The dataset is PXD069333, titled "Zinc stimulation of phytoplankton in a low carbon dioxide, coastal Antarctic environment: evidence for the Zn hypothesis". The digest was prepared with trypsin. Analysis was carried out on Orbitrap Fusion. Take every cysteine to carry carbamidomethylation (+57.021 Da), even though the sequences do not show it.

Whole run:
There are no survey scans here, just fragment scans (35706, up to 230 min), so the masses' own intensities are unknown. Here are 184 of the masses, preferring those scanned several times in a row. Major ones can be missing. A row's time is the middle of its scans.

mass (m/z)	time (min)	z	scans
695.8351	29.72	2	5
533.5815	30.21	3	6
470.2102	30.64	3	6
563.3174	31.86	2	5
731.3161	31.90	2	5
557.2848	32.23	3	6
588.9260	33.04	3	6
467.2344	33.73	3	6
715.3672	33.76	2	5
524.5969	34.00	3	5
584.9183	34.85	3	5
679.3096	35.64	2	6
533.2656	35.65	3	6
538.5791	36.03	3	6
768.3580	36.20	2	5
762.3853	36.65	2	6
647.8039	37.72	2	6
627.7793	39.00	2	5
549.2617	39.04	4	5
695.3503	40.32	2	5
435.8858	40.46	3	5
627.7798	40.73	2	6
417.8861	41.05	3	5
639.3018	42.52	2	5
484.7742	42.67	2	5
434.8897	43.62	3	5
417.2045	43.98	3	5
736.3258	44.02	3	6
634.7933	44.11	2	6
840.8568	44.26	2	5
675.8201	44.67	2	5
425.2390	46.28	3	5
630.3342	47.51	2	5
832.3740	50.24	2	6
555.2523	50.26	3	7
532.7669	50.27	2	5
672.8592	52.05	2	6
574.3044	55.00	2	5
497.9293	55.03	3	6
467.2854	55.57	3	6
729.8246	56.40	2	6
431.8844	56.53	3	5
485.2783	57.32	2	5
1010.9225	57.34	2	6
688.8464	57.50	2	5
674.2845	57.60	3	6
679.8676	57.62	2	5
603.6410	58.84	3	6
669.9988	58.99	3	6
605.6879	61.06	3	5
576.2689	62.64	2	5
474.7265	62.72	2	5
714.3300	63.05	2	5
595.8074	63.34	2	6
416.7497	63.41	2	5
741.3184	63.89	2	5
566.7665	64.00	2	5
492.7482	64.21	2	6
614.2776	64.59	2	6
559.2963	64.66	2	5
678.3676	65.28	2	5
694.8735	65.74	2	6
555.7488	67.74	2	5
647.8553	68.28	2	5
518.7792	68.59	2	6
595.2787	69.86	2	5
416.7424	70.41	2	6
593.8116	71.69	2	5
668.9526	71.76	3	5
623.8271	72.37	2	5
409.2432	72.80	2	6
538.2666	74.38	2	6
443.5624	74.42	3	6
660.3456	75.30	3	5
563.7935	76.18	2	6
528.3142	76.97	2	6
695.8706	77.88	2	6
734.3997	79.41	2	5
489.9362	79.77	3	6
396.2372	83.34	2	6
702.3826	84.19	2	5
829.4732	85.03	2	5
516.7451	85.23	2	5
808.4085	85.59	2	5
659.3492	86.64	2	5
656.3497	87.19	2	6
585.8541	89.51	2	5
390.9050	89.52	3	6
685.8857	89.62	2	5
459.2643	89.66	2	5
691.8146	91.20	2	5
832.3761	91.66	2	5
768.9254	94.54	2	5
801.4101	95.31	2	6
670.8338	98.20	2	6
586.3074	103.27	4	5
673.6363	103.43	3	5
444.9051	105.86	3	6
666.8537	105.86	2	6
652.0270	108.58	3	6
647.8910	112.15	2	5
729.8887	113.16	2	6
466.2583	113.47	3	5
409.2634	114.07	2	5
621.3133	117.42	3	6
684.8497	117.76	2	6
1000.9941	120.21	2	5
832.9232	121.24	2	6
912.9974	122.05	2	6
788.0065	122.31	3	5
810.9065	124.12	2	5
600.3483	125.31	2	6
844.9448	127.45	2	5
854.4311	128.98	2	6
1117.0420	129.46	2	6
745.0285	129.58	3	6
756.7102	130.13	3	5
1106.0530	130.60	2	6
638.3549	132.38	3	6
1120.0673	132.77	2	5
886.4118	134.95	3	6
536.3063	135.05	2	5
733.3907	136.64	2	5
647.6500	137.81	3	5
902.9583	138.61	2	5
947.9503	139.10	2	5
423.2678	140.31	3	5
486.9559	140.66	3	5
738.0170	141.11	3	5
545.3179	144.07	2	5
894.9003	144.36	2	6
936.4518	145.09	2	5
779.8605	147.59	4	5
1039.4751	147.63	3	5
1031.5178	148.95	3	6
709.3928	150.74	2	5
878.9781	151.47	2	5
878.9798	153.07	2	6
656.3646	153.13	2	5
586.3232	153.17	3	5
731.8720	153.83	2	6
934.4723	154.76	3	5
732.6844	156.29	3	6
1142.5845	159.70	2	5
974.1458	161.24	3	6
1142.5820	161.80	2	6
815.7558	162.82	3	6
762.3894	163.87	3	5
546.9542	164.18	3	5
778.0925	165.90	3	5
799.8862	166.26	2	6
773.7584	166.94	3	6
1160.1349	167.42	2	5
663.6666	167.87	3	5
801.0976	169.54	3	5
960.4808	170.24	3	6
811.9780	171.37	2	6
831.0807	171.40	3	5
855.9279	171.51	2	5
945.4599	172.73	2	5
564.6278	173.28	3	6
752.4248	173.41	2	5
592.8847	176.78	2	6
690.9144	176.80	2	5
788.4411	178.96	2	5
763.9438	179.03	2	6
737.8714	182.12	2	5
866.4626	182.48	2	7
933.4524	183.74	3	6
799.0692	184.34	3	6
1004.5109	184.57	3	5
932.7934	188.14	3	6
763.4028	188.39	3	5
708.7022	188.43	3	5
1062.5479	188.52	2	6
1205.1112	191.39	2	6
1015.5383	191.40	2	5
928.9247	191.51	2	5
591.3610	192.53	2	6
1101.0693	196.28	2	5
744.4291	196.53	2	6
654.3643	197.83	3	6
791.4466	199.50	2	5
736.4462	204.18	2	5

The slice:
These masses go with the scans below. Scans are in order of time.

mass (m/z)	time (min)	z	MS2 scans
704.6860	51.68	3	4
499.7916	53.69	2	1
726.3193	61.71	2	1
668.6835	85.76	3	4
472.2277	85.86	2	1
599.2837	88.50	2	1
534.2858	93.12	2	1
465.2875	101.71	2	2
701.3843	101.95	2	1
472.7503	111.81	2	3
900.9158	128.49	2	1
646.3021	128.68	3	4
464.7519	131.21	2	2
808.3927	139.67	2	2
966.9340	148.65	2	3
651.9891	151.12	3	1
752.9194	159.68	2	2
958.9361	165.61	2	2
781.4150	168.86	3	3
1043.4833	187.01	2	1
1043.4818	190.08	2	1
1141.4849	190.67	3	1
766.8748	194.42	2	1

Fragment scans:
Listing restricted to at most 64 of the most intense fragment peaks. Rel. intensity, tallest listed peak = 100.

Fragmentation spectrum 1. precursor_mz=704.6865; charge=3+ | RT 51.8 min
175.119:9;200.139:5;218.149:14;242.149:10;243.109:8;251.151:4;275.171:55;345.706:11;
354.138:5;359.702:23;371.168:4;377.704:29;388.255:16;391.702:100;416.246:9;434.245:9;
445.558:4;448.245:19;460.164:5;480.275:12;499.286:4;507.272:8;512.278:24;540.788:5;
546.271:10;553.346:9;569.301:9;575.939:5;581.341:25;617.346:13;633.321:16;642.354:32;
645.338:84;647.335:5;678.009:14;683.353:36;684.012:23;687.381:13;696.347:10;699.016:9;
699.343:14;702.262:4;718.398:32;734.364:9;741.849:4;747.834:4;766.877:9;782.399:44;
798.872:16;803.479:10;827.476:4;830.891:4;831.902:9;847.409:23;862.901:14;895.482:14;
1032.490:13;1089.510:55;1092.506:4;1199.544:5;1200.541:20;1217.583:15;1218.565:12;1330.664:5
ID: M[Oxidation]REIVHIQGGQCGNQIGAK
Estimated probability: 50%
Runners-up: M[Oxidation]RELVHIQGGQCGNQIGAK (50%)
Peak identities under the best match:
175.119:9 unknown;200.139:5 y(2)-H2O;218.149:14 y(2);242.149:10 int IQ;243.109:8 int NQ;251.151:4 int HI;275.171:55 y(3);345.706:11 unknown;
354.138:5 unknown;359.702:23 unknown;371.168:4 int QGGQ;377.704:29 unknown;388.255:16 y(4);391.702:100 b(6)++;416.246:9 unknown;434.245:9 unknown;
445.558:4 unknown;448.245:19 b(7)++;460.164:5 int QCGN;480.275:12 unknown;499.286:4 y(5)-NH3;507.272:8 unknown;512.278:24 b(8)++;540.788:5 b(9)++;
546.271:10 b(4);553.346:9 unknown;569.301:9 b(10)++;575.939:5 unknown;581.341:25 b(5)-CH4SO;617.346:13 a(5);633.321:16 b(11)++;642.354:32 unknown;
645.338:84 b(5);647.335:5 unknown;678.009:14 unknown;683.353:36 precursor-CH4SO+++;684.012:23 unknown;687.381:13 y(7);696.347:10 unknown;699.016:9 precursor-NH3+++;
699.343:14 unknown;702.262:4 unknown;718.398:32 b(6)-CH4SO;734.364:9 y(14)++;741.849:4 b(13)++;747.834:4 unknown;766.877:9 unknown;782.399:44 b(6);
798.872:16 b(14)++;803.479:10 unknown;827.476:4 unknown;830.891:4 unknown;831.902:9 unknown;847.409:23 y(8);862.901:14 b(15)++;895.482:14 b(7);
1032.490:13 y(10);1089.510:55 y(11);1092.506:4 unknown;1199.544:5 unknown;1200.541:20 y(12)-NH3;1217.583:15 y(12);1218.565:12 unknown;1330.664:5 y(13)

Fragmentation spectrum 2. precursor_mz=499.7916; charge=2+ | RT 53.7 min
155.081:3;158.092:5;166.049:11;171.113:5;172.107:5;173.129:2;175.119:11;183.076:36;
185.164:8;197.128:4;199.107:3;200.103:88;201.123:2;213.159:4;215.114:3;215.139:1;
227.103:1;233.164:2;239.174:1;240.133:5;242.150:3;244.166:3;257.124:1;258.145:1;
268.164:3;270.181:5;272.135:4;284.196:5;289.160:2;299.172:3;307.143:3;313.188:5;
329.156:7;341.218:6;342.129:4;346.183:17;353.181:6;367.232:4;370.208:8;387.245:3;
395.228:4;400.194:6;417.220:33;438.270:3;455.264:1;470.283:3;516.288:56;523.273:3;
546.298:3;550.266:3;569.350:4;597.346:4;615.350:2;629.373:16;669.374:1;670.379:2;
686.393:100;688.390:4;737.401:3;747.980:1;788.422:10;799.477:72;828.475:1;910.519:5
ID: no peptide assigned

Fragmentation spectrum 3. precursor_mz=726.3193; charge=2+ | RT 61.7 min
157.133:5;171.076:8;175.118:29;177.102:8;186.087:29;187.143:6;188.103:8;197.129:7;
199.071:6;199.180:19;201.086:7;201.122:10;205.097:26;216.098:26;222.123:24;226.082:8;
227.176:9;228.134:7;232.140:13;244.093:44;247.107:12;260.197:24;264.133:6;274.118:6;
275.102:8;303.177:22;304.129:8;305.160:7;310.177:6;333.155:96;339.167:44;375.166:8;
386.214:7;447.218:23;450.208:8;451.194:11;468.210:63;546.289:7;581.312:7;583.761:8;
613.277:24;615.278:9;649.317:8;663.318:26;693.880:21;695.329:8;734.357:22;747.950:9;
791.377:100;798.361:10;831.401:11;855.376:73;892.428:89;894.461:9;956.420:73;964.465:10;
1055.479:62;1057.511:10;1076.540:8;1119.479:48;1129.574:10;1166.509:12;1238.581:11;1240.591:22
ID: FGQYTGANYM[Oxidation]AGR
Estimated probability: 99%
Runners-up: none
Peak identities:
157.133:5 unknown;171.076:8 unknown;175.118:29 y(1);177.102:8 a(2);186.087:29 unknown;187.143:6 unknown;188.103:8 unknown;197.129:7 unknown;
199.071:6 unknown;199.180:19 unknown;201.086:7 unknown;201.122:10 unknown;205.097:26 b(2);216.098:26 unknown;222.123:24 unknown;226.082:8 unknown;
227.176:9 unknown;228.134:7 unknown;232.140:13 y(2);244.093:44 unknown;247.107:12 unknown;260.197:24 unknown;264.133:6 unknown;274.118:6 unknown;
275.102:8 unknown;303.177:22 y(3);304.129:8 unknown;305.160:7 a(3);310.177:6 unknown;333.155:96 b(3);339.167:44 unknown;375.166:8 unknown;
386.214:7 y(4)-CH4SO;447.218:23 unknown;450.208:8 y(4);451.194:11 unknown;468.210:63 unknown;546.289:7 unknown;581.312:7 unknown;583.761:8 unknown;
613.277:24 y(5);615.278:9 y(11)-H2O++;649.317:8 unknown;663.318:26 y(6)-CH4SO;693.880:21 unknown;695.329:8 unknown;734.357:22 y(7)-CH4SO;747.950:9 unknown;
791.377:100 y(8)-CH4SO;798.361:10 y(7);831.401:11 unknown;855.376:73 y(8);892.428:89 y(9)-CH4SO;894.461:9 unknown;956.420:73 y(9);964.465:10 unknown;
1055.479:62 unknown;1057.511:10 unknown;1076.540:8 unknown;1119.479:48 y(10);1129.574:10 unknown;1166.509:12 unknown;1238.581:11 unknown;1240.591:22 unknown

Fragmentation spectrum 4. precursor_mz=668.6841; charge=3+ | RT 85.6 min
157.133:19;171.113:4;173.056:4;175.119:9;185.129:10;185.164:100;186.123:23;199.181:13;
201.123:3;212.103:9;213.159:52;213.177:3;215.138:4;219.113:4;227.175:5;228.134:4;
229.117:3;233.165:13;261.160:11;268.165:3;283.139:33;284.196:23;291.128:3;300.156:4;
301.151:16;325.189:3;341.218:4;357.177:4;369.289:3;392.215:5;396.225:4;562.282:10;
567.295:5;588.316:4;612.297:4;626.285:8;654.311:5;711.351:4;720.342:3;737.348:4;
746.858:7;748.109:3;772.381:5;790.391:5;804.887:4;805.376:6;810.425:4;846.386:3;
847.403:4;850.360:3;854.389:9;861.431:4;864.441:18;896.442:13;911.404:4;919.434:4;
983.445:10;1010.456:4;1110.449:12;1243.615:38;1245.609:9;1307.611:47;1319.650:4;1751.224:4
ID: not identified

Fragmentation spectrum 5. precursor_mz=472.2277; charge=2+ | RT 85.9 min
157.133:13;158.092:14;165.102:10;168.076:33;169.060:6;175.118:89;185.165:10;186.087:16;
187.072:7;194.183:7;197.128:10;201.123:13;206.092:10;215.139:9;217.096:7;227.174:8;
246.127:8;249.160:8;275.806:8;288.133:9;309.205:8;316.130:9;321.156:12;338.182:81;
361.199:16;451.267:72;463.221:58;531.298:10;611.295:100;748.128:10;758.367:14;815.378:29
ID: QGFCIYR
Estimated probability: 99%
Runners-up: none
Peak identities:
157.133:13 unknown;158.092:14 a(2);165.102:10 unknown;168.076:33 b(2)-H2O;169.060:6 b(2)-NH3;175.118:89 y(1);185.165:10 unknown;186.087:16 b(2);
187.072:7 unknown;194.183:7 unknown;197.128:10 unknown;201.123:13 unknown;206.092:10 unknown;215.139:9 unknown;217.096:7 unknown;227.174:8 unknown;
246.127:8 unknown;249.160:8 unknown;275.806:8 unknown;288.133:9 unknown;309.205:8 unknown;316.130:9 b(3)-NH3;321.156:12 y(2)-NH3;338.182:81 y(2);
361.199:16 unknown;451.267:72 y(3);463.221:58 precursor-H2O++;531.298:10 unknown;611.295:100 y(4);748.128:10 unknown;758.367:14 y(5);815.378:29 y(6)

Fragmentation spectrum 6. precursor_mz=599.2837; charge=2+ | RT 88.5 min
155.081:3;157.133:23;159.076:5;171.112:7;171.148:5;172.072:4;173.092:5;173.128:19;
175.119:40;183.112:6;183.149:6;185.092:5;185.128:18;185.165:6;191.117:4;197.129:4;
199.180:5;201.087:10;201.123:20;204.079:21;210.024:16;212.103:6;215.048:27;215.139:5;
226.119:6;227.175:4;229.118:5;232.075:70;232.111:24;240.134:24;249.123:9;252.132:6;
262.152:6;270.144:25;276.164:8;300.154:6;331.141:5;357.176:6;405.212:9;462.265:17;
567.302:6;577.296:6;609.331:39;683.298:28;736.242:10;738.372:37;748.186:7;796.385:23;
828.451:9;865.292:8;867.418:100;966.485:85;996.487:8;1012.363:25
ID: ACVEEFSISR
Estimated probability: 99%
Runners-up: none
Peak identities:
155.081:3 unknown;157.133:23 unknown;159.076:5 unknown;171.112:7 unknown;171.148:5 unknown;172.072:4 unknown;173.092:5 unknown;173.128:19 int SI-CO;
175.119:40 y(1);183.112:6 int SI-H2O;183.149:6 unknown;185.092:5 unknown;185.128:18 unknown;185.165:6 unknown;191.117:4 unknown;197.129:4 unknown;
199.180:5 unknown;201.087:10 unknown;201.123:20 int SI;204.079:21 a(2);210.024:16 unknown;212.103:6 unknown;215.048:27 unknown;215.139:5 unknown;
226.119:6 unknown;227.175:4 unknown;229.118:5 int VE;232.075:70 b(2);232.111:24 unknown;240.134:24 unknown;249.123:9 unknown;252.132:6 unknown;
262.152:6 y(2);270.144:25 unknown;276.164:8 unknown;300.154:6 unknown;331.141:5 b(3);357.176:6 unknown;405.212:9 unknown;462.265:17 y(4);
567.302:6 unknown;577.296:6 unknown;609.331:39 y(5);683.298:28 unknown;736.242:10 unknown;738.372:37 y(6);748.186:7 unknown;796.385:23 unknown;
828.451:9 unknown;865.292:8 unknown;867.418:100 y(7);966.485:85 y(8);996.487:8 unknown;1012.363:25 unknown

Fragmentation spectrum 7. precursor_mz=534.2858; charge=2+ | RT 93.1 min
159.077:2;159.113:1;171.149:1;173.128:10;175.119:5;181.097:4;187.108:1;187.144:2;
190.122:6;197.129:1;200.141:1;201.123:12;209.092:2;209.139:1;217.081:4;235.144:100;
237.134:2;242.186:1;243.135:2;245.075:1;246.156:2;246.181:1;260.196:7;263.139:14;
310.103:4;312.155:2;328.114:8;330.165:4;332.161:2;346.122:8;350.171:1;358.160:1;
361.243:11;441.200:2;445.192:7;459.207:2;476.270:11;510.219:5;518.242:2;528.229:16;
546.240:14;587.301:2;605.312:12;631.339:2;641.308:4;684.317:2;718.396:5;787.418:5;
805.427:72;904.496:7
ID: YVSLEDTIK
Estimated probability: 75%
Runners-up: none
Peak identities:
159.077:2 unknown;159.113:1 int VS-CO;171.149:1 unknown;173.128:10 int SL-CO;175.119:5 unknown;181.097:4 unknown;187.108:1 int VS;187.144:2 unknown;
190.122:6 unknown;197.129:1 unknown;200.141:1 unknown;201.123:12 int SL;209.092:2 unknown;209.139:1 unknown;217.081:4 int DT;235.144:100 a(2);
237.134:2 unknown;242.186:1 y(2)-H2O;243.135:2 int LE;245.075:1 int ED;246.156:2 unknown;246.181:1 unknown;260.196:7 y(2);263.139:14 b(2);
310.103:4 unknown;312.155:2 int SLE-H2O;328.114:8 int EDT-H2O;330.165:4 int SLE;332.161:2 b(3)-H2O;346.122:8 int EDT;350.171:1 b(3);358.160:1 int LED;
361.243:11 y(3);441.200:2 unknown;445.192:7 int SLED;459.207:2 int LEDT;476.270:11 y(4);510.219:5 unknown;518.242:2 unknown;528.229:16 unknown;
546.240:14 unknown;587.301:2 y(5)-H2O;605.312:12 y(5);631.339:2 unknown;641.308:4 unknown;684.317:2 unknown;718.396:5 y(6);787.418:5 y(7)-H2O;
805.427:72 y(7);904.496:7 y(8)

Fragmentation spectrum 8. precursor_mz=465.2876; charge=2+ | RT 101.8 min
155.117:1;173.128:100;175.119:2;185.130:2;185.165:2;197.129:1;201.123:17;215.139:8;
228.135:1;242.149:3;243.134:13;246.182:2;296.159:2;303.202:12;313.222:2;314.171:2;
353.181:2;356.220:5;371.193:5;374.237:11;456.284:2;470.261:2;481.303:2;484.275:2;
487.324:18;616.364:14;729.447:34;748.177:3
ID: TVLELAGVK
Estimated probability: 95%
Runners-up: none
Peak identities:
155.117:1 unknown;173.128:100 a(2);175.119:2 unknown;185.130:2 int LA;185.165:2 unknown;197.129:1 unknown;201.123:17 b(2);215.139:8 int LE-CO;
228.135:1 int AGV;242.149:3 int LAG;243.134:13 int LE;246.182:2 y(2);296.159:2 int ELA-H2O;303.202:12 y(3);313.222:2 unknown;314.171:2 int ELA;
353.181:2 unknown;356.220:5 y(7)-H2O++;371.193:5 int ELAG;374.237:11 y(4);456.284:2 precursor-H2O++;470.261:2 unknown;481.303:2 unknown;484.275:2 unknown;
487.324:18 y(5);616.364:14 y(6);729.447:34 y(7);748.177:3 unknown

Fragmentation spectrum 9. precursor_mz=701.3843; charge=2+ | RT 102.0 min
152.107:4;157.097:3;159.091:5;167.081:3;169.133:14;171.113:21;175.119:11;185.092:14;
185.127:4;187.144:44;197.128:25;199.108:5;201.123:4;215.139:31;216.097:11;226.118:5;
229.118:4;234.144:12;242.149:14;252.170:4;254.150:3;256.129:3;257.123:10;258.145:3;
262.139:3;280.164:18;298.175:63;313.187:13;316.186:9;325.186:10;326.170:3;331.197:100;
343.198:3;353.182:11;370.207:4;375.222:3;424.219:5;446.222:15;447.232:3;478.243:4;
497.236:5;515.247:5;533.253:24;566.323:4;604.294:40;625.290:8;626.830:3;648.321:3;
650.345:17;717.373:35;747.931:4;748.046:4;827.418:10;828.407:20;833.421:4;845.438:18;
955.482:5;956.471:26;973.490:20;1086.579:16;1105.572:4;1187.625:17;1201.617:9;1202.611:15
ID: LTTLQQLASDPSK
Estimated probability: 99%
Runners-up: none
Peak identities:
152.107:4 unknown;157.097:3 int PS-CO;159.091:5 unknown;167.081:3 int PS-H2O;169.133:14 unknown;171.113:21 unknown;175.119:11 unknown;185.092:14 int PS;
185.127:4 int LA;187.144:44 a(2);197.128:25 b(2)-H2O;199.108:5 unknown;201.123:4 unknown;215.139:31 b(2);216.097:11 unknown;226.118:5 unknown;
229.118:4 unknown;234.144:12 y(2);242.149:14 int LQ;252.170:4 unknown;254.150:3 unknown;256.129:3 unknown;257.123:10 int QQ;258.145:3 unknown;
262.139:3 unknown;280.164:18 unknown;298.175:63 b(3)-H2O;313.187:13 y(3)-H2O;316.186:9 b(3);325.186:10 int TLQ-H2O;326.170:3 unknown;331.197:100 y(3);
343.198:3 int TLQ;353.182:11 unknown;370.207:4 int LQQ;375.222:3 unknown;424.219:5 unknown;446.222:15 y(4);447.232:3 unknown;478.243:4 y(9)-H2O++;
497.236:5 unknown;515.247:5 y(5)-H2O;533.253:24 y(5);566.323:4 unknown;604.294:40 y(6);625.290:8 unknown;626.830:3 unknown;648.321:3 unknown;
650.345:17 unknown;717.373:35 y(7);747.931:4 unknown;748.046:4 unknown;827.418:10 y(8)-H2O;828.407:20 y(8)-NH3;833.421:4 unknown;845.438:18 y(8);
955.482:5 y(9)-H2O;956.471:26 y(9)-NH3;973.490:20 y(9);1086.579:16 y(10);1105.572:4 unknown;1187.625:17 y(11);1201.617:9 unknown;1202.611:15 unknown

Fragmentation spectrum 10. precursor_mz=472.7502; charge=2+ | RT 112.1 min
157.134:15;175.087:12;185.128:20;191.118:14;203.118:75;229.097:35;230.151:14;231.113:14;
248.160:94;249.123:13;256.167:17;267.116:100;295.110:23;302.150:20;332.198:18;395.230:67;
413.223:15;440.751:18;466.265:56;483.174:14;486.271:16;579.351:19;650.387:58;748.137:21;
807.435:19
ID: M[Oxidation]FAIAFTK
Estimated probability: 99%
Runners-up: none
Peak identities:
157.134:15 int AI-CO;175.087:12 unknown;185.128:20 int AI;191.118:14 unknown;203.118:75 unknown;229.097:35 unknown;230.151:14 y(2)-H2O;231.113:14 b(2)-CH4SO;
248.160:94 y(2);249.123:13 int FT;256.167:17 int AIA;267.116:100 a(2);295.110:23 b(2);302.150:20 b(3)-CH4SO;332.198:18 int FAI;395.230:67 y(3);
413.223:15 unknown;440.751:18 precursor-CH4SO++;466.265:56 y(4);483.174:14 unknown;486.271:16 b(5)-CH4SO;579.351:19 y(5);650.387:58 y(6);748.137:21 unknown;
807.435:19 unknown

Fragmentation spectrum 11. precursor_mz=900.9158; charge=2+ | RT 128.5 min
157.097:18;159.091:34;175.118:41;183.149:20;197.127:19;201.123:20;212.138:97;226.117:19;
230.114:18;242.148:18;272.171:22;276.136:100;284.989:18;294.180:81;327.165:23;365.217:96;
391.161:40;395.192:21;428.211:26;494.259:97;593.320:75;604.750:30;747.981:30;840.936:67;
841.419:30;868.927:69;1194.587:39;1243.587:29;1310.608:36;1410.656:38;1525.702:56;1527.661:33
ID: M[Oxidation]KDTDSEEEILEAFK
Estimated probability: 90%
Runners-up: none
Peak identities:
157.097:18 unknown;159.091:34 unknown;175.118:41 unknown;183.149:20 unknown;197.127:19 unknown;201.123:20 unknown;212.138:97 b(2)-CH4SO;226.117:19 unknown;
230.114:18 unknown;242.148:18 unknown;272.171:22 unknown;276.136:100 b(2);284.989:18 unknown;294.180:81 y(2);327.165:23 b(3)-CH4SO;365.217:96 y(3);
391.161:40 b(3);395.192:21 unknown;428.211:26 b(4)-CH4SO;494.259:97 y(4);593.320:75 unknown;604.750:30 unknown;747.981:30 unknown;840.936:67 unknown;
841.419:30 unknown;868.927:69 unknown;1194.587:39 y(10);1243.587:29 unknown;1310.608:36 unknown;1410.656:38 y(12);1525.702:56 unknown;1527.661:33 unknown

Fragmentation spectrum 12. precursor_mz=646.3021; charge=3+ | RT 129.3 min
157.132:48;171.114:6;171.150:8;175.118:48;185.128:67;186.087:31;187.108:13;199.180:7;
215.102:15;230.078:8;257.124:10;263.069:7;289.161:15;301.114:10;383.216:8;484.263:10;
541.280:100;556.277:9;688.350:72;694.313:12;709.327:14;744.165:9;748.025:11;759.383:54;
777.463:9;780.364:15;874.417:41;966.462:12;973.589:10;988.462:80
ID: LAANADM[Oxidation]FVNDAFGTAHR
Estimated probability: 99%
Runners-up: none
Peak identities:
157.132:48 a(2);171.114:6 unknown;171.150:8 unknown;175.118:48 y(1);185.128:67 b(2);186.087:31 int AN;187.108:13 unknown;199.180:7 unknown;
215.102:15 unknown;230.078:8 int ND;257.124:10 int AAN;263.069:7 int DM[Oxidation];289.161:15 unknown;301.114:10 int NAD;383.216:8 y(3);484.263:10 y(4);
541.280:100 y(5);556.277:9 b(6);688.350:72 y(6);694.313:12 unknown;709.327:14 unknown;744.165:9 unknown;748.025:11 unknown;759.383:54 y(7);
777.463:9 unknown;780.364:15 unknown;874.417:41 y(8);966.462:12 unknown;973.589:10 unknown;988.462:80 y(9)

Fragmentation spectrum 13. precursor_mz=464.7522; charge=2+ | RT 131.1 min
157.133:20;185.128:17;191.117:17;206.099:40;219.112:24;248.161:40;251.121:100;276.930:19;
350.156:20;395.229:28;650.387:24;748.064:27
Against scan 10, this peptide measures about 16.00 Da lighter. Shared peaks include that scan's y(2), y(3) and y(6).
ID: MFAIAFTK
Estimated probability: 99%
Runners-up: none
Peak identities:
157.133:20 int AI-CO;185.128:17 int AI;191.117:17 int FA-CO;206.099:40 unknown;219.112:24 int FA;248.161:40 y(2);251.121:100 a(2);276.930:19 unknown;
350.156:20 b(3);395.229:28 y(3);650.387:24 y(6);748.064:27 unknown

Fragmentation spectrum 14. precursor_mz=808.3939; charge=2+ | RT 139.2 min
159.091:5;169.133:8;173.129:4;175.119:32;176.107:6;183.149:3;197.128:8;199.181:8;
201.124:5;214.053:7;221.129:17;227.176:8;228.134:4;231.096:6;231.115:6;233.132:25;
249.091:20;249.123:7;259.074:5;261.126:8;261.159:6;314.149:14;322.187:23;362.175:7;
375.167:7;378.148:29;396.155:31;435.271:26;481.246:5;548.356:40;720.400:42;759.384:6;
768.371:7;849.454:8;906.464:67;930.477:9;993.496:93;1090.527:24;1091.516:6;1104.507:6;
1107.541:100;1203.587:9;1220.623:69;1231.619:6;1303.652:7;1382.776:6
ID: M[Oxidation]TFLHLFSSHSHR
Estimated probability: 99%
Runners-up: none
Peak identities:
159.091:5 unknown;169.133:8 unknown;173.129:4 unknown;175.119:32 y(1);176.107:6 unknown;183.149:3 unknown;197.128:8 unknown;199.181:8 unknown;
201.124:5 unknown;214.053:7 unknown;221.129:17 int TF-CO;227.176:8 unknown;228.134:4 unknown;231.096:6 unknown;231.115:6 unknown;233.132:25 unknown;
249.091:20 b(2);249.123:7 int TF;259.074:5 unknown;261.126:8 unknown;261.159:6 int FL;314.149:14 unknown;322.187:23 unknown;362.175:7 unknown;
375.167:7 unknown;378.148:29 b(3)-H2O;396.155:31 b(3);435.271:26 unknown;481.246:5 unknown;548.356:40 unknown;720.400:42 unknown;759.384:6 b(6);
768.371:7 unknown;849.454:8 unknown;906.464:67 b(7);930.477:9 unknown;993.496:93 b(8);1090.527:24 y(9)-NH3;1091.516:6 unknown;1104.507:6 unknown;
1107.541:100 y(9);1203.587:9 y(10)-NH3;1220.623:69 y(10);1231.619:6 unknown;1303.652:7 unknown;1382.776:6 unknown

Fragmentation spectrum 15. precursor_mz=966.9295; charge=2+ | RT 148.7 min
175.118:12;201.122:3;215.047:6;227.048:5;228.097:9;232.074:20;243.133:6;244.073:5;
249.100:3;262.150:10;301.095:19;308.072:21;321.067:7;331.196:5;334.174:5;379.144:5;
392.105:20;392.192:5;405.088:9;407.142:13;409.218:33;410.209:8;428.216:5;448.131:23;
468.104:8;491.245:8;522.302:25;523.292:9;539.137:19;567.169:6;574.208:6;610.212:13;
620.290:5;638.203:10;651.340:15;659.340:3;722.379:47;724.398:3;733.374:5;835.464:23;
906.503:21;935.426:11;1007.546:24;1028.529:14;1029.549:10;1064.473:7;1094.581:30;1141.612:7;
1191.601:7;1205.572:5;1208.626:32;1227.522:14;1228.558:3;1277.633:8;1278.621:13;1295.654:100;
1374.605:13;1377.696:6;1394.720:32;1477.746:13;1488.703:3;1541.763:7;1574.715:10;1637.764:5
ID: ACCM[Oxidation]ISNSTAIAEVFSR
Estimated probability: 65%
Runners-up: none
Peak identities:
175.118:12 y(1);201.122:3 unknown;215.047:6 unknown;227.048:5 unknown;228.097:9 unknown;232.074:20 b(2);243.133:6 unknown;244.073:5 unknown;
249.100:3 unknown;262.150:10 y(2);301.095:19 unknown;308.072:21 unknown;321.067:7 unknown;331.196:5 unknown;334.174:5 unknown;379.144:5 unknown;
392.105:20 b(3);392.192:5 y(3)-NH3;405.088:9 unknown;407.142:13 unknown;409.218:33 y(3);410.209:8 unknown;428.216:5 unknown;448.131:23 unknown;
468.104:8 unknown;491.245:8 unknown;522.302:25 unknown;523.292:9 unknown;539.137:19 b(4);567.169:6 unknown;574.208:6 unknown;610.212:13 unknown;
620.290:5 unknown;638.203:10 unknown;651.340:15 unknown;659.340:3 unknown;722.379:47 unknown;724.398:3 unknown;733.374:5 unknown;835.464:23 unknown;
906.503:21 unknown;935.426:11 unknown;1007.546:24 unknown;1028.529:14 unknown;1029.549:10 unknown;1064.473:7 unknown;1094.581:30 unknown;1141.612:7 unknown;
1191.601:7 unknown;1205.572:5 unknown;1208.626:32 unknown;1227.522:14 unknown;1228.558:3 unknown;1277.633:8 unknown;1278.621:13 unknown;1295.654:100 unknown;
1374.605:13 unknown;1377.696:6 y(13)-NH3;1394.720:32 y(13);1477.746:13 unknown;1488.703:3 unknown;1541.763:7 y(14);1574.715:10 unknown;1637.764:5 unknown

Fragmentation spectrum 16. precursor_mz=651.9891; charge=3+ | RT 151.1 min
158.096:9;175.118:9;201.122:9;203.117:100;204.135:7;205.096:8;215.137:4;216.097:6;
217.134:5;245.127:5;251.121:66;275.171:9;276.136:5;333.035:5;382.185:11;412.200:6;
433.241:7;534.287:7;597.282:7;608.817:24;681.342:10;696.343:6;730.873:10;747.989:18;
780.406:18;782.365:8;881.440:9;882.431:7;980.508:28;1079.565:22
ID: FMSQPFHVAEVFTGTAGK
Estimated probability: 90%
Runners-up: none
Peak identities:
158.096:9 unknown;175.118:9 unknown;201.122:9 unknown;203.117:100 unknown;204.135:7 y(2);205.096:8 unknown;215.137:4 unknown;216.097:6 int SQ;
217.134:5 int PF-CO;245.127:5 int PF;251.121:66 a(2);275.171:9 y(3);276.136:5 unknown;333.035:5 unknown;382.185:11 int PFH;412.200:6 unknown;
433.241:7 y(5);534.287:7 y(6);597.282:7 unknown;608.817:24 y(12)++;681.342:10 unknown;696.343:6 unknown;730.873:10 y(14)++;747.989:18 unknown;
780.406:18 unknown;782.365:8 unknown;881.440:9 unknown;882.431:7 unknown;980.508:28 y(10);1079.565:22 y(11)

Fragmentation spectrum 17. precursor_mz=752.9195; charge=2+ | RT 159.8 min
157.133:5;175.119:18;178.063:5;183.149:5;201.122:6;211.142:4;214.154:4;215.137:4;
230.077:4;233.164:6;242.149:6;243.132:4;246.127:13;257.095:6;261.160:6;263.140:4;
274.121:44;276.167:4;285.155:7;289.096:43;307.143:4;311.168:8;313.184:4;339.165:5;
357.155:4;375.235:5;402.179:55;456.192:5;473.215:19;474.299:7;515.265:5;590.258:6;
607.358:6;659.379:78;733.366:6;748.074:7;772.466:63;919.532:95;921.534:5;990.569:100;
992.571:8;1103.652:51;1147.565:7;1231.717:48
ID: ICQLAFLGNIVTR
Estimated probability: 75%
Runners-up: none
Peak identities:
157.133:5 unknown;175.119:18 y(1);178.063:5 unknown;183.149:5 unknown;201.122:6 int VT;211.142:4 unknown;214.154:4 int QL-CO;215.137:4 unknown;
230.077:4 unknown;233.164:6 int FL-CO;242.149:6 int QL;243.132:4 unknown;246.127:13 a(2);257.095:6 unknown;261.160:6 int FL;263.140:4 unknown;
274.121:44 b(2);276.167:4 y(2);285.155:7 int LGN;289.096:43 int CQ;307.143:4 unknown;311.168:8 unknown;313.184:4 int QLA;339.165:5 unknown;
357.155:4 unknown;375.235:5 y(3);402.179:55 b(3);456.192:5 unknown;473.215:19 int CQLA;474.299:7 unknown;515.265:5 b(4);590.258:6 unknown;
607.358:6 y(11)-H2O++;659.379:78 y(6);733.366:6 b(6);748.074:7 unknown;772.466:63 y(7);919.532:95 y(8);921.534:5 unknown;990.569:100 y(9);
992.571:8 unknown;1103.652:51 y(10);1147.565:7 unknown;1231.717:48 y(11)

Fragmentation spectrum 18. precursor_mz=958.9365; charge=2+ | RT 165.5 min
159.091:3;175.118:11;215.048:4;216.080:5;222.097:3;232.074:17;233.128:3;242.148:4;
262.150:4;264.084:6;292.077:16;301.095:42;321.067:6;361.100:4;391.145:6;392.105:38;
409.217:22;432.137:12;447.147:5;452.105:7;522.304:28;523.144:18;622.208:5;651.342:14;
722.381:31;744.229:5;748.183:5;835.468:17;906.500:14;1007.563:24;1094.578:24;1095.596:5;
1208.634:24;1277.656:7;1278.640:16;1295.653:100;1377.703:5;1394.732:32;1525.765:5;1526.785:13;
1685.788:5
ID: ACCMISNSTAIAEVFSR
Estimated probability: 90%
Runners-up: none
Peak identities:
159.091:3 unknown;175.118:11 y(1);215.048:4 unknown;216.080:5 unknown;222.097:3 unknown;232.074:17 b(2);233.128:3 unknown;242.148:4 unknown;
262.150:4 y(2);264.084:6 unknown;292.077:16 unknown;301.095:42 unknown;321.067:6 unknown;361.100:4 unknown;391.145:6 unknown;392.105:38 b(3);
409.217:22 y(3);432.137:12 unknown;447.147:5 unknown;452.105:7 int CCM;522.304:28 unknown;523.144:18 b(4);622.208:5 unknown;651.342:14 unknown;
722.381:31 unknown;744.229:5 unknown;748.183:5 unknown;835.468:17 unknown;906.500:14 unknown;1007.563:24 unknown;1094.578:24 unknown;1095.596:5 unknown;
1208.634:24 unknown;1277.656:7 unknown;1278.640:16 unknown;1295.653:100 unknown;1377.703:5 y(13)-NH3;1394.732:32 y(13);1525.765:5 y(14);1526.785:13 unknown;
1685.788:5 y(15)

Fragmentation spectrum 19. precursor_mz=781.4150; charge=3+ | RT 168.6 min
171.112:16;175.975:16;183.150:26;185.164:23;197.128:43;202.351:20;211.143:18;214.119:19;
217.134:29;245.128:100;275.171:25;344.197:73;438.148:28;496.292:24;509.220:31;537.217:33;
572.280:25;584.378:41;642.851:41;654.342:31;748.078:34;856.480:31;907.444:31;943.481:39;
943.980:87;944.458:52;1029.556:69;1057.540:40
ID: none found

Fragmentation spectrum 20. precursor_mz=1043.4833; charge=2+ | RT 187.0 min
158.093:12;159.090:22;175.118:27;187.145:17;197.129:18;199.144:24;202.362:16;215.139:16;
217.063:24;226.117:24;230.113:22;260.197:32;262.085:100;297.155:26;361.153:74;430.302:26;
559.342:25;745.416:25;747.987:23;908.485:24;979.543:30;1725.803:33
ID: M[Oxidation]NVDTDTQWAYWEGLLK
Estimated probability: 99%
Runners-up: none
Peak identities:
158.093:12 unknown;159.090:22 imm(W);175.118:27 unknown;187.145:17 unknown;197.129:18 unknown;199.144:24 unknown;202.362:16 unknown;215.139:16 unknown;
217.063:24 unknown;226.117:24 unknown;230.113:22 int TQ;260.197:32 y(2);262.085:100 b(2);297.155:26 b(3)-CH4SO;361.153:74 b(3);430.302:26 y(4);
559.342:25 y(5);745.416:25 y(6);747.987:23 unknown;908.485:24 y(7);979.543:30 unknown;1725.803:33 y(14)

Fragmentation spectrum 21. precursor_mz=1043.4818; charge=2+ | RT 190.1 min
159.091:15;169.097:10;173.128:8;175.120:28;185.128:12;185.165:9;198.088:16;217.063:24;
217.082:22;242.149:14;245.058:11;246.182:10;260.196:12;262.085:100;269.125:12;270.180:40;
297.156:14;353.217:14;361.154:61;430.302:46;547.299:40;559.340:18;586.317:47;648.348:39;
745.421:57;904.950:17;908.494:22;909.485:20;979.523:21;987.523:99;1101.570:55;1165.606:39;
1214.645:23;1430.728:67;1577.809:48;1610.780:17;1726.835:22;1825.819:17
Same precursor as scan 20, but 3 min later. Shared peaks include that scan's b(2), b(3), y(2), y(4), y(5), y(6) and y(7).
ID: M[Oxidation]NVDTDTQWAYWEGLLK
Estimated probability: 99%
Runners-up: none
Peak identities:
159.091:15 imm(W);169.097:10 unknown;173.128:8 unknown;175.120:28 unknown;185.128:12 unknown;185.165:9 unknown;198.088:16 b(2)-CH4SO;217.063:24 unknown;
217.082:22 unknown;242.149:14 unknown;245.058:11 b(2)-NH3;246.182:10 unknown;260.196:12 y(2);262.085:100 b(2);269.125:12 unknown;270.180:40 unknown;
297.156:14 b(3)-CH4SO;353.217:14 unknown;361.154:61 b(3);430.302:46 y(4);547.299:40 unknown;559.340:18 y(5);586.317:47 unknown;648.348:39 unknown;
745.421:57 y(6);904.950:17 unknown;908.494:22 y(7);909.485:20 unknown;979.523:21 y(8);987.523:99 unknown;1101.570:55 unknown;1165.606:39 y(9);
1214.645:23 unknown;1430.728:67 unknown;1577.809:48 unknown;1610.780:17 y(13);1726.835:22 unknown;1825.819:17 unknown

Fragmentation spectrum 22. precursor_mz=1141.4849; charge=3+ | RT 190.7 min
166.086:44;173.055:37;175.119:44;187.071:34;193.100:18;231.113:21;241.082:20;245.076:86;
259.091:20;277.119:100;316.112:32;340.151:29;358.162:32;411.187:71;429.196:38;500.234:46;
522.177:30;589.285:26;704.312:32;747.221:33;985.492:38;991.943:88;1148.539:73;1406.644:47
ID: EDLAALEKDYEEVGIETAEGEGEEEGYGDEF
Estimated probability: 90%
Runners-up: none
Peak identities:
166.086:44 y(1);173.055:37 int GD;175.119:44 unknown;187.071:34 int EG;193.100:18 unknown;231.113:21 unknown;241.082:20 int EE-H2O;245.076:86 b(2);
259.091:20 int EE;277.119:100 y(2)-H2O;316.112:32 int EGE;340.151:29 b(3)-H2O;358.162:32 b(3);411.187:71 b(4)-H2O;429.196:38 b(4);500.234:46 b(5);
522.177:30 unknown;589.285:26 unknown;704.312:32 unknown;747.221:33 unknown;985.492:38 b(9);991.943:88 unknown;1148.539:73 b(10);1406.644:47 b(12)

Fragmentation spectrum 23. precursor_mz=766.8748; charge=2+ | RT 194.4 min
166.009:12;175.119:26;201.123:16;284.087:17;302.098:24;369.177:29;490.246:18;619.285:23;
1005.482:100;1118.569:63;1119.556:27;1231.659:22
ID: EGDILCLLEWER
Estimated probability: 99%
Runners-up: none
Peak identities:
166.009:12 unknown;175.119:26 y(1);201.123:16 unknown;284.087:17 b(3)-H2O;302.098:24 b(3);369.177:29 unknown;490.246:18 y(3);619.285:23 y(4);
1005.482:100 y(7);1118.569:63 y(8);1119.556:27 unknown;1231.659:22 y(9)

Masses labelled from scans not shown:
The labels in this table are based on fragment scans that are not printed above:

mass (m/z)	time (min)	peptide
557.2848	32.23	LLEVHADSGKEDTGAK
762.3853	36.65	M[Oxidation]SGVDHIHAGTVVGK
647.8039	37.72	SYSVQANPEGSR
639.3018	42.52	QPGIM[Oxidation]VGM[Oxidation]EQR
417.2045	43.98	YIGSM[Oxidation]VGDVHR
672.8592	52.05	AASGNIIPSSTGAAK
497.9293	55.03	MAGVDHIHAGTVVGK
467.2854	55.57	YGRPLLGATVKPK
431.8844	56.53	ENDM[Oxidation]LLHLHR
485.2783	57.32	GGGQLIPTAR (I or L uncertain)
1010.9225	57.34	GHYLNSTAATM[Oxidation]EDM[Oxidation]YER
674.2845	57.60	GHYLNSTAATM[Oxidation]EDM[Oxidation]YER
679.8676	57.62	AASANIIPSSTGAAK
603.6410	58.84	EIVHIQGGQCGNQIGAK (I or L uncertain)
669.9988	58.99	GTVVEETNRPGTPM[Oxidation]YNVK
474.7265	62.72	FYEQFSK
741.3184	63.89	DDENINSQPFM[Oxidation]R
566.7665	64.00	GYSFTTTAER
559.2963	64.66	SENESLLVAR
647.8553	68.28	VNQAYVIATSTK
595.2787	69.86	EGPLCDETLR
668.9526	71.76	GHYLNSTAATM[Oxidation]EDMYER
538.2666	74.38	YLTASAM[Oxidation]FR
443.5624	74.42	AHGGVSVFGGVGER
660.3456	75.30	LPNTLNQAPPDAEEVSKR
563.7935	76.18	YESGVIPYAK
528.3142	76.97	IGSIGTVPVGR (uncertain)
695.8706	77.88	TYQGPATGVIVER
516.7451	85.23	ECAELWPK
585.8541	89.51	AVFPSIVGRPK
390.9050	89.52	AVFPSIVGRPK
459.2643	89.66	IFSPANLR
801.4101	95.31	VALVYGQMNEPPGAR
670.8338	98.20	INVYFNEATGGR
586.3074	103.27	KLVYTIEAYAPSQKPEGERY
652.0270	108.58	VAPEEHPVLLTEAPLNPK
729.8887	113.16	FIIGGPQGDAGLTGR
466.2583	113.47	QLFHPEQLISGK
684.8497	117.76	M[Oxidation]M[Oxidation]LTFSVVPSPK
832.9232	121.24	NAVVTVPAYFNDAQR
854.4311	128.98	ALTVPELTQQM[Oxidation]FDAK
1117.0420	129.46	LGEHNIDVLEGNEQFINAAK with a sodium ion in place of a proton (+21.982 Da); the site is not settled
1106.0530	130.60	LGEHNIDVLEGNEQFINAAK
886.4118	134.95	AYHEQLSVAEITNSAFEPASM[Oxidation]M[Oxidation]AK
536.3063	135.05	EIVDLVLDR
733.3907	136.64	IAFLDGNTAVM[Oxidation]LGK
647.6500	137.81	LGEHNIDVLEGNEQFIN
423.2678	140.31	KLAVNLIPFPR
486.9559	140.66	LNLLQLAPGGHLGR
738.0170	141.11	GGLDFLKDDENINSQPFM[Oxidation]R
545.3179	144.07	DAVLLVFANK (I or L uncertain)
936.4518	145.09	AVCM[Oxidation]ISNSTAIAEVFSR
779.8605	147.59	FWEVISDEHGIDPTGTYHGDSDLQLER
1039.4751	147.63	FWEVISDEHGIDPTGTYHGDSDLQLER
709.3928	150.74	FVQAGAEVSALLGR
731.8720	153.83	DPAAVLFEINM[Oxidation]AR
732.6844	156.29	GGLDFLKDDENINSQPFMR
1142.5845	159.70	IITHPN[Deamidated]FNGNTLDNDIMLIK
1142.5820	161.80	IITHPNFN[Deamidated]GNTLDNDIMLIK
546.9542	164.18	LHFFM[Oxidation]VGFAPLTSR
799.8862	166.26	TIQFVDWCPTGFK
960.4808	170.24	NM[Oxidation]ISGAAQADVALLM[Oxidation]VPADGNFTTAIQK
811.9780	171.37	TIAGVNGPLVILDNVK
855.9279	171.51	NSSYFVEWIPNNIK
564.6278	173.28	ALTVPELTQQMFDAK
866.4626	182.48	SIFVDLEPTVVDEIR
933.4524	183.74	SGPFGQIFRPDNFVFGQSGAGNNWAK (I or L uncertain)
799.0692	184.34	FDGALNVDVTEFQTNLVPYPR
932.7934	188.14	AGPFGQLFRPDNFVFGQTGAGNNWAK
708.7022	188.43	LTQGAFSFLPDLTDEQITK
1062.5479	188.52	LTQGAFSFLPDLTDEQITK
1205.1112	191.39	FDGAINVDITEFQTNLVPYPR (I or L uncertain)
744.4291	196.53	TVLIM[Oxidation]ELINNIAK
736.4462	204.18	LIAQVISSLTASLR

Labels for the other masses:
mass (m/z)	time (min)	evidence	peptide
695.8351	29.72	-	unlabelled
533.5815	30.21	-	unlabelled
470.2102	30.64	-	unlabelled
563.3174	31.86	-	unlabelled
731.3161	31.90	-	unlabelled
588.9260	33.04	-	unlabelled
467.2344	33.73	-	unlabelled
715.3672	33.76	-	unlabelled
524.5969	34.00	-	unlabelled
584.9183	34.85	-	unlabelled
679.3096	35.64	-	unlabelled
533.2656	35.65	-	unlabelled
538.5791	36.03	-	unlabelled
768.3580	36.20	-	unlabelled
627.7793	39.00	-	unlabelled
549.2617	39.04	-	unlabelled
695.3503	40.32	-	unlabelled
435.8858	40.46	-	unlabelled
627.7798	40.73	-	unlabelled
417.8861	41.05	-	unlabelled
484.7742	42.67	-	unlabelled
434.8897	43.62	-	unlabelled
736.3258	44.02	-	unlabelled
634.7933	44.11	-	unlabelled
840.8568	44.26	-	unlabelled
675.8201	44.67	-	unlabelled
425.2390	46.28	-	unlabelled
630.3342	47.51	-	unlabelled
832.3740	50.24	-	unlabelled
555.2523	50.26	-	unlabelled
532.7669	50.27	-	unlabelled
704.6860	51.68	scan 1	M[Oxidation]REIVHIQGGQCGNQIGAK (I or L uncertain)
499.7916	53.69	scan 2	unlabelled
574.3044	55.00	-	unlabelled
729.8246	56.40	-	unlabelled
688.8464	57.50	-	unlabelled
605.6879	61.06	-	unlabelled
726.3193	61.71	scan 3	FGQYTGANYM[Oxidation]AGR
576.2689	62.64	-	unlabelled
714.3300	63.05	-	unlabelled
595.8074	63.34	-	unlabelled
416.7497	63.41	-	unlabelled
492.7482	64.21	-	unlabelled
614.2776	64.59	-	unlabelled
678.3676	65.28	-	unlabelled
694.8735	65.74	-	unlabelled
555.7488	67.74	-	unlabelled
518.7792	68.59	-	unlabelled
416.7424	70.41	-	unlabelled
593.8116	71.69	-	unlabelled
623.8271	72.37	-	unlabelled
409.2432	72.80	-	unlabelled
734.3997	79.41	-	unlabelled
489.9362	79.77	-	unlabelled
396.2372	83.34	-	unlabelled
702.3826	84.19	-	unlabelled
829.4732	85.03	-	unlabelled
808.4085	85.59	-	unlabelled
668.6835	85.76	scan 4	unlabelled
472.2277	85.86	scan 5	QGFCIYR
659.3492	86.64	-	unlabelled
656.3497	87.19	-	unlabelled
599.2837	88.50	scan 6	ACVEEFSISR
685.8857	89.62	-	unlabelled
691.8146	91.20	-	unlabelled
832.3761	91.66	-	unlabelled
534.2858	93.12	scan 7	YVSLEDTIK (uncertain)
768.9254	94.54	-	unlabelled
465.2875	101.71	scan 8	TVLELAGVK
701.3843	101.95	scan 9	LTTLQQLASDPSK
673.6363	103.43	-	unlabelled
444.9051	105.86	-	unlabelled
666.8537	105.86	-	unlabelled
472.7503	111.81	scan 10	M[Oxidation]FAIAFTK
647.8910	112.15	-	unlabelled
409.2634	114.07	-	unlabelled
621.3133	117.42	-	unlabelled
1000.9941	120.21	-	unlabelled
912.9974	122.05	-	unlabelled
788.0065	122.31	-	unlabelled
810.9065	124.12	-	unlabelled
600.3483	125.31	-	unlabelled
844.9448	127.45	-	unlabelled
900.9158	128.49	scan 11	M[Oxidation]KDTDSEEEILEAFK
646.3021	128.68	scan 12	LAANADM[Oxidation]FVNDAFGTAHR
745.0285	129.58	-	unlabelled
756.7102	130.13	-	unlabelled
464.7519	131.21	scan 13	MFAIAFTK
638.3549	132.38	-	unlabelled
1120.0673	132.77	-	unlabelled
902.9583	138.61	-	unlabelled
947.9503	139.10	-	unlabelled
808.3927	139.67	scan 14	M[Oxidation]TFLHLFSSHSHR
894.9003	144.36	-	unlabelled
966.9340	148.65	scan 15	ACCM[Oxidation]ISNSTAIAEVFSR (uncertain)
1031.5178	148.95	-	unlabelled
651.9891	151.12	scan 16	FMSQPFHVAEVFTGTAGK
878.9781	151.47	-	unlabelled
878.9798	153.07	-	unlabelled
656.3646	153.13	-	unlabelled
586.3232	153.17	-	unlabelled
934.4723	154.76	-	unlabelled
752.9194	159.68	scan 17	ICQLAFLGNIVTR (uncertain)
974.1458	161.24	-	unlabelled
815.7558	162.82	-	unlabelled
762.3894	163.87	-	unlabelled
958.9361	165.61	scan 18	ACCMISNSTAIAEVFSR
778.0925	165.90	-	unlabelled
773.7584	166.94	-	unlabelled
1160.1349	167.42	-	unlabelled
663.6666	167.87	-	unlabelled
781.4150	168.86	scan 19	unlabelled
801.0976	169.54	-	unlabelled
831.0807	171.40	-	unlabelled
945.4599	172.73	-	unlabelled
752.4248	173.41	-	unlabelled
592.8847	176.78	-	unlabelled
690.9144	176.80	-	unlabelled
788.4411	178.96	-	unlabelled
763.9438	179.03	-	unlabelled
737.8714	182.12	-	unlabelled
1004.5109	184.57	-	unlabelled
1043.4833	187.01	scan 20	M[Oxidation]NVDTDTQWAYWEGLLK
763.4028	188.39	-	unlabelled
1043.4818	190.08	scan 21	M[Oxidation]NVDTDTQWAYWEGLLK
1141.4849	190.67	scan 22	EDLAALEKDYEEVGIETAEGEGEEEGYGDEF
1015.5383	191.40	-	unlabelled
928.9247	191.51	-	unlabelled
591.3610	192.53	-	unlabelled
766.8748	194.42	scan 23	EGDILCLLEWER
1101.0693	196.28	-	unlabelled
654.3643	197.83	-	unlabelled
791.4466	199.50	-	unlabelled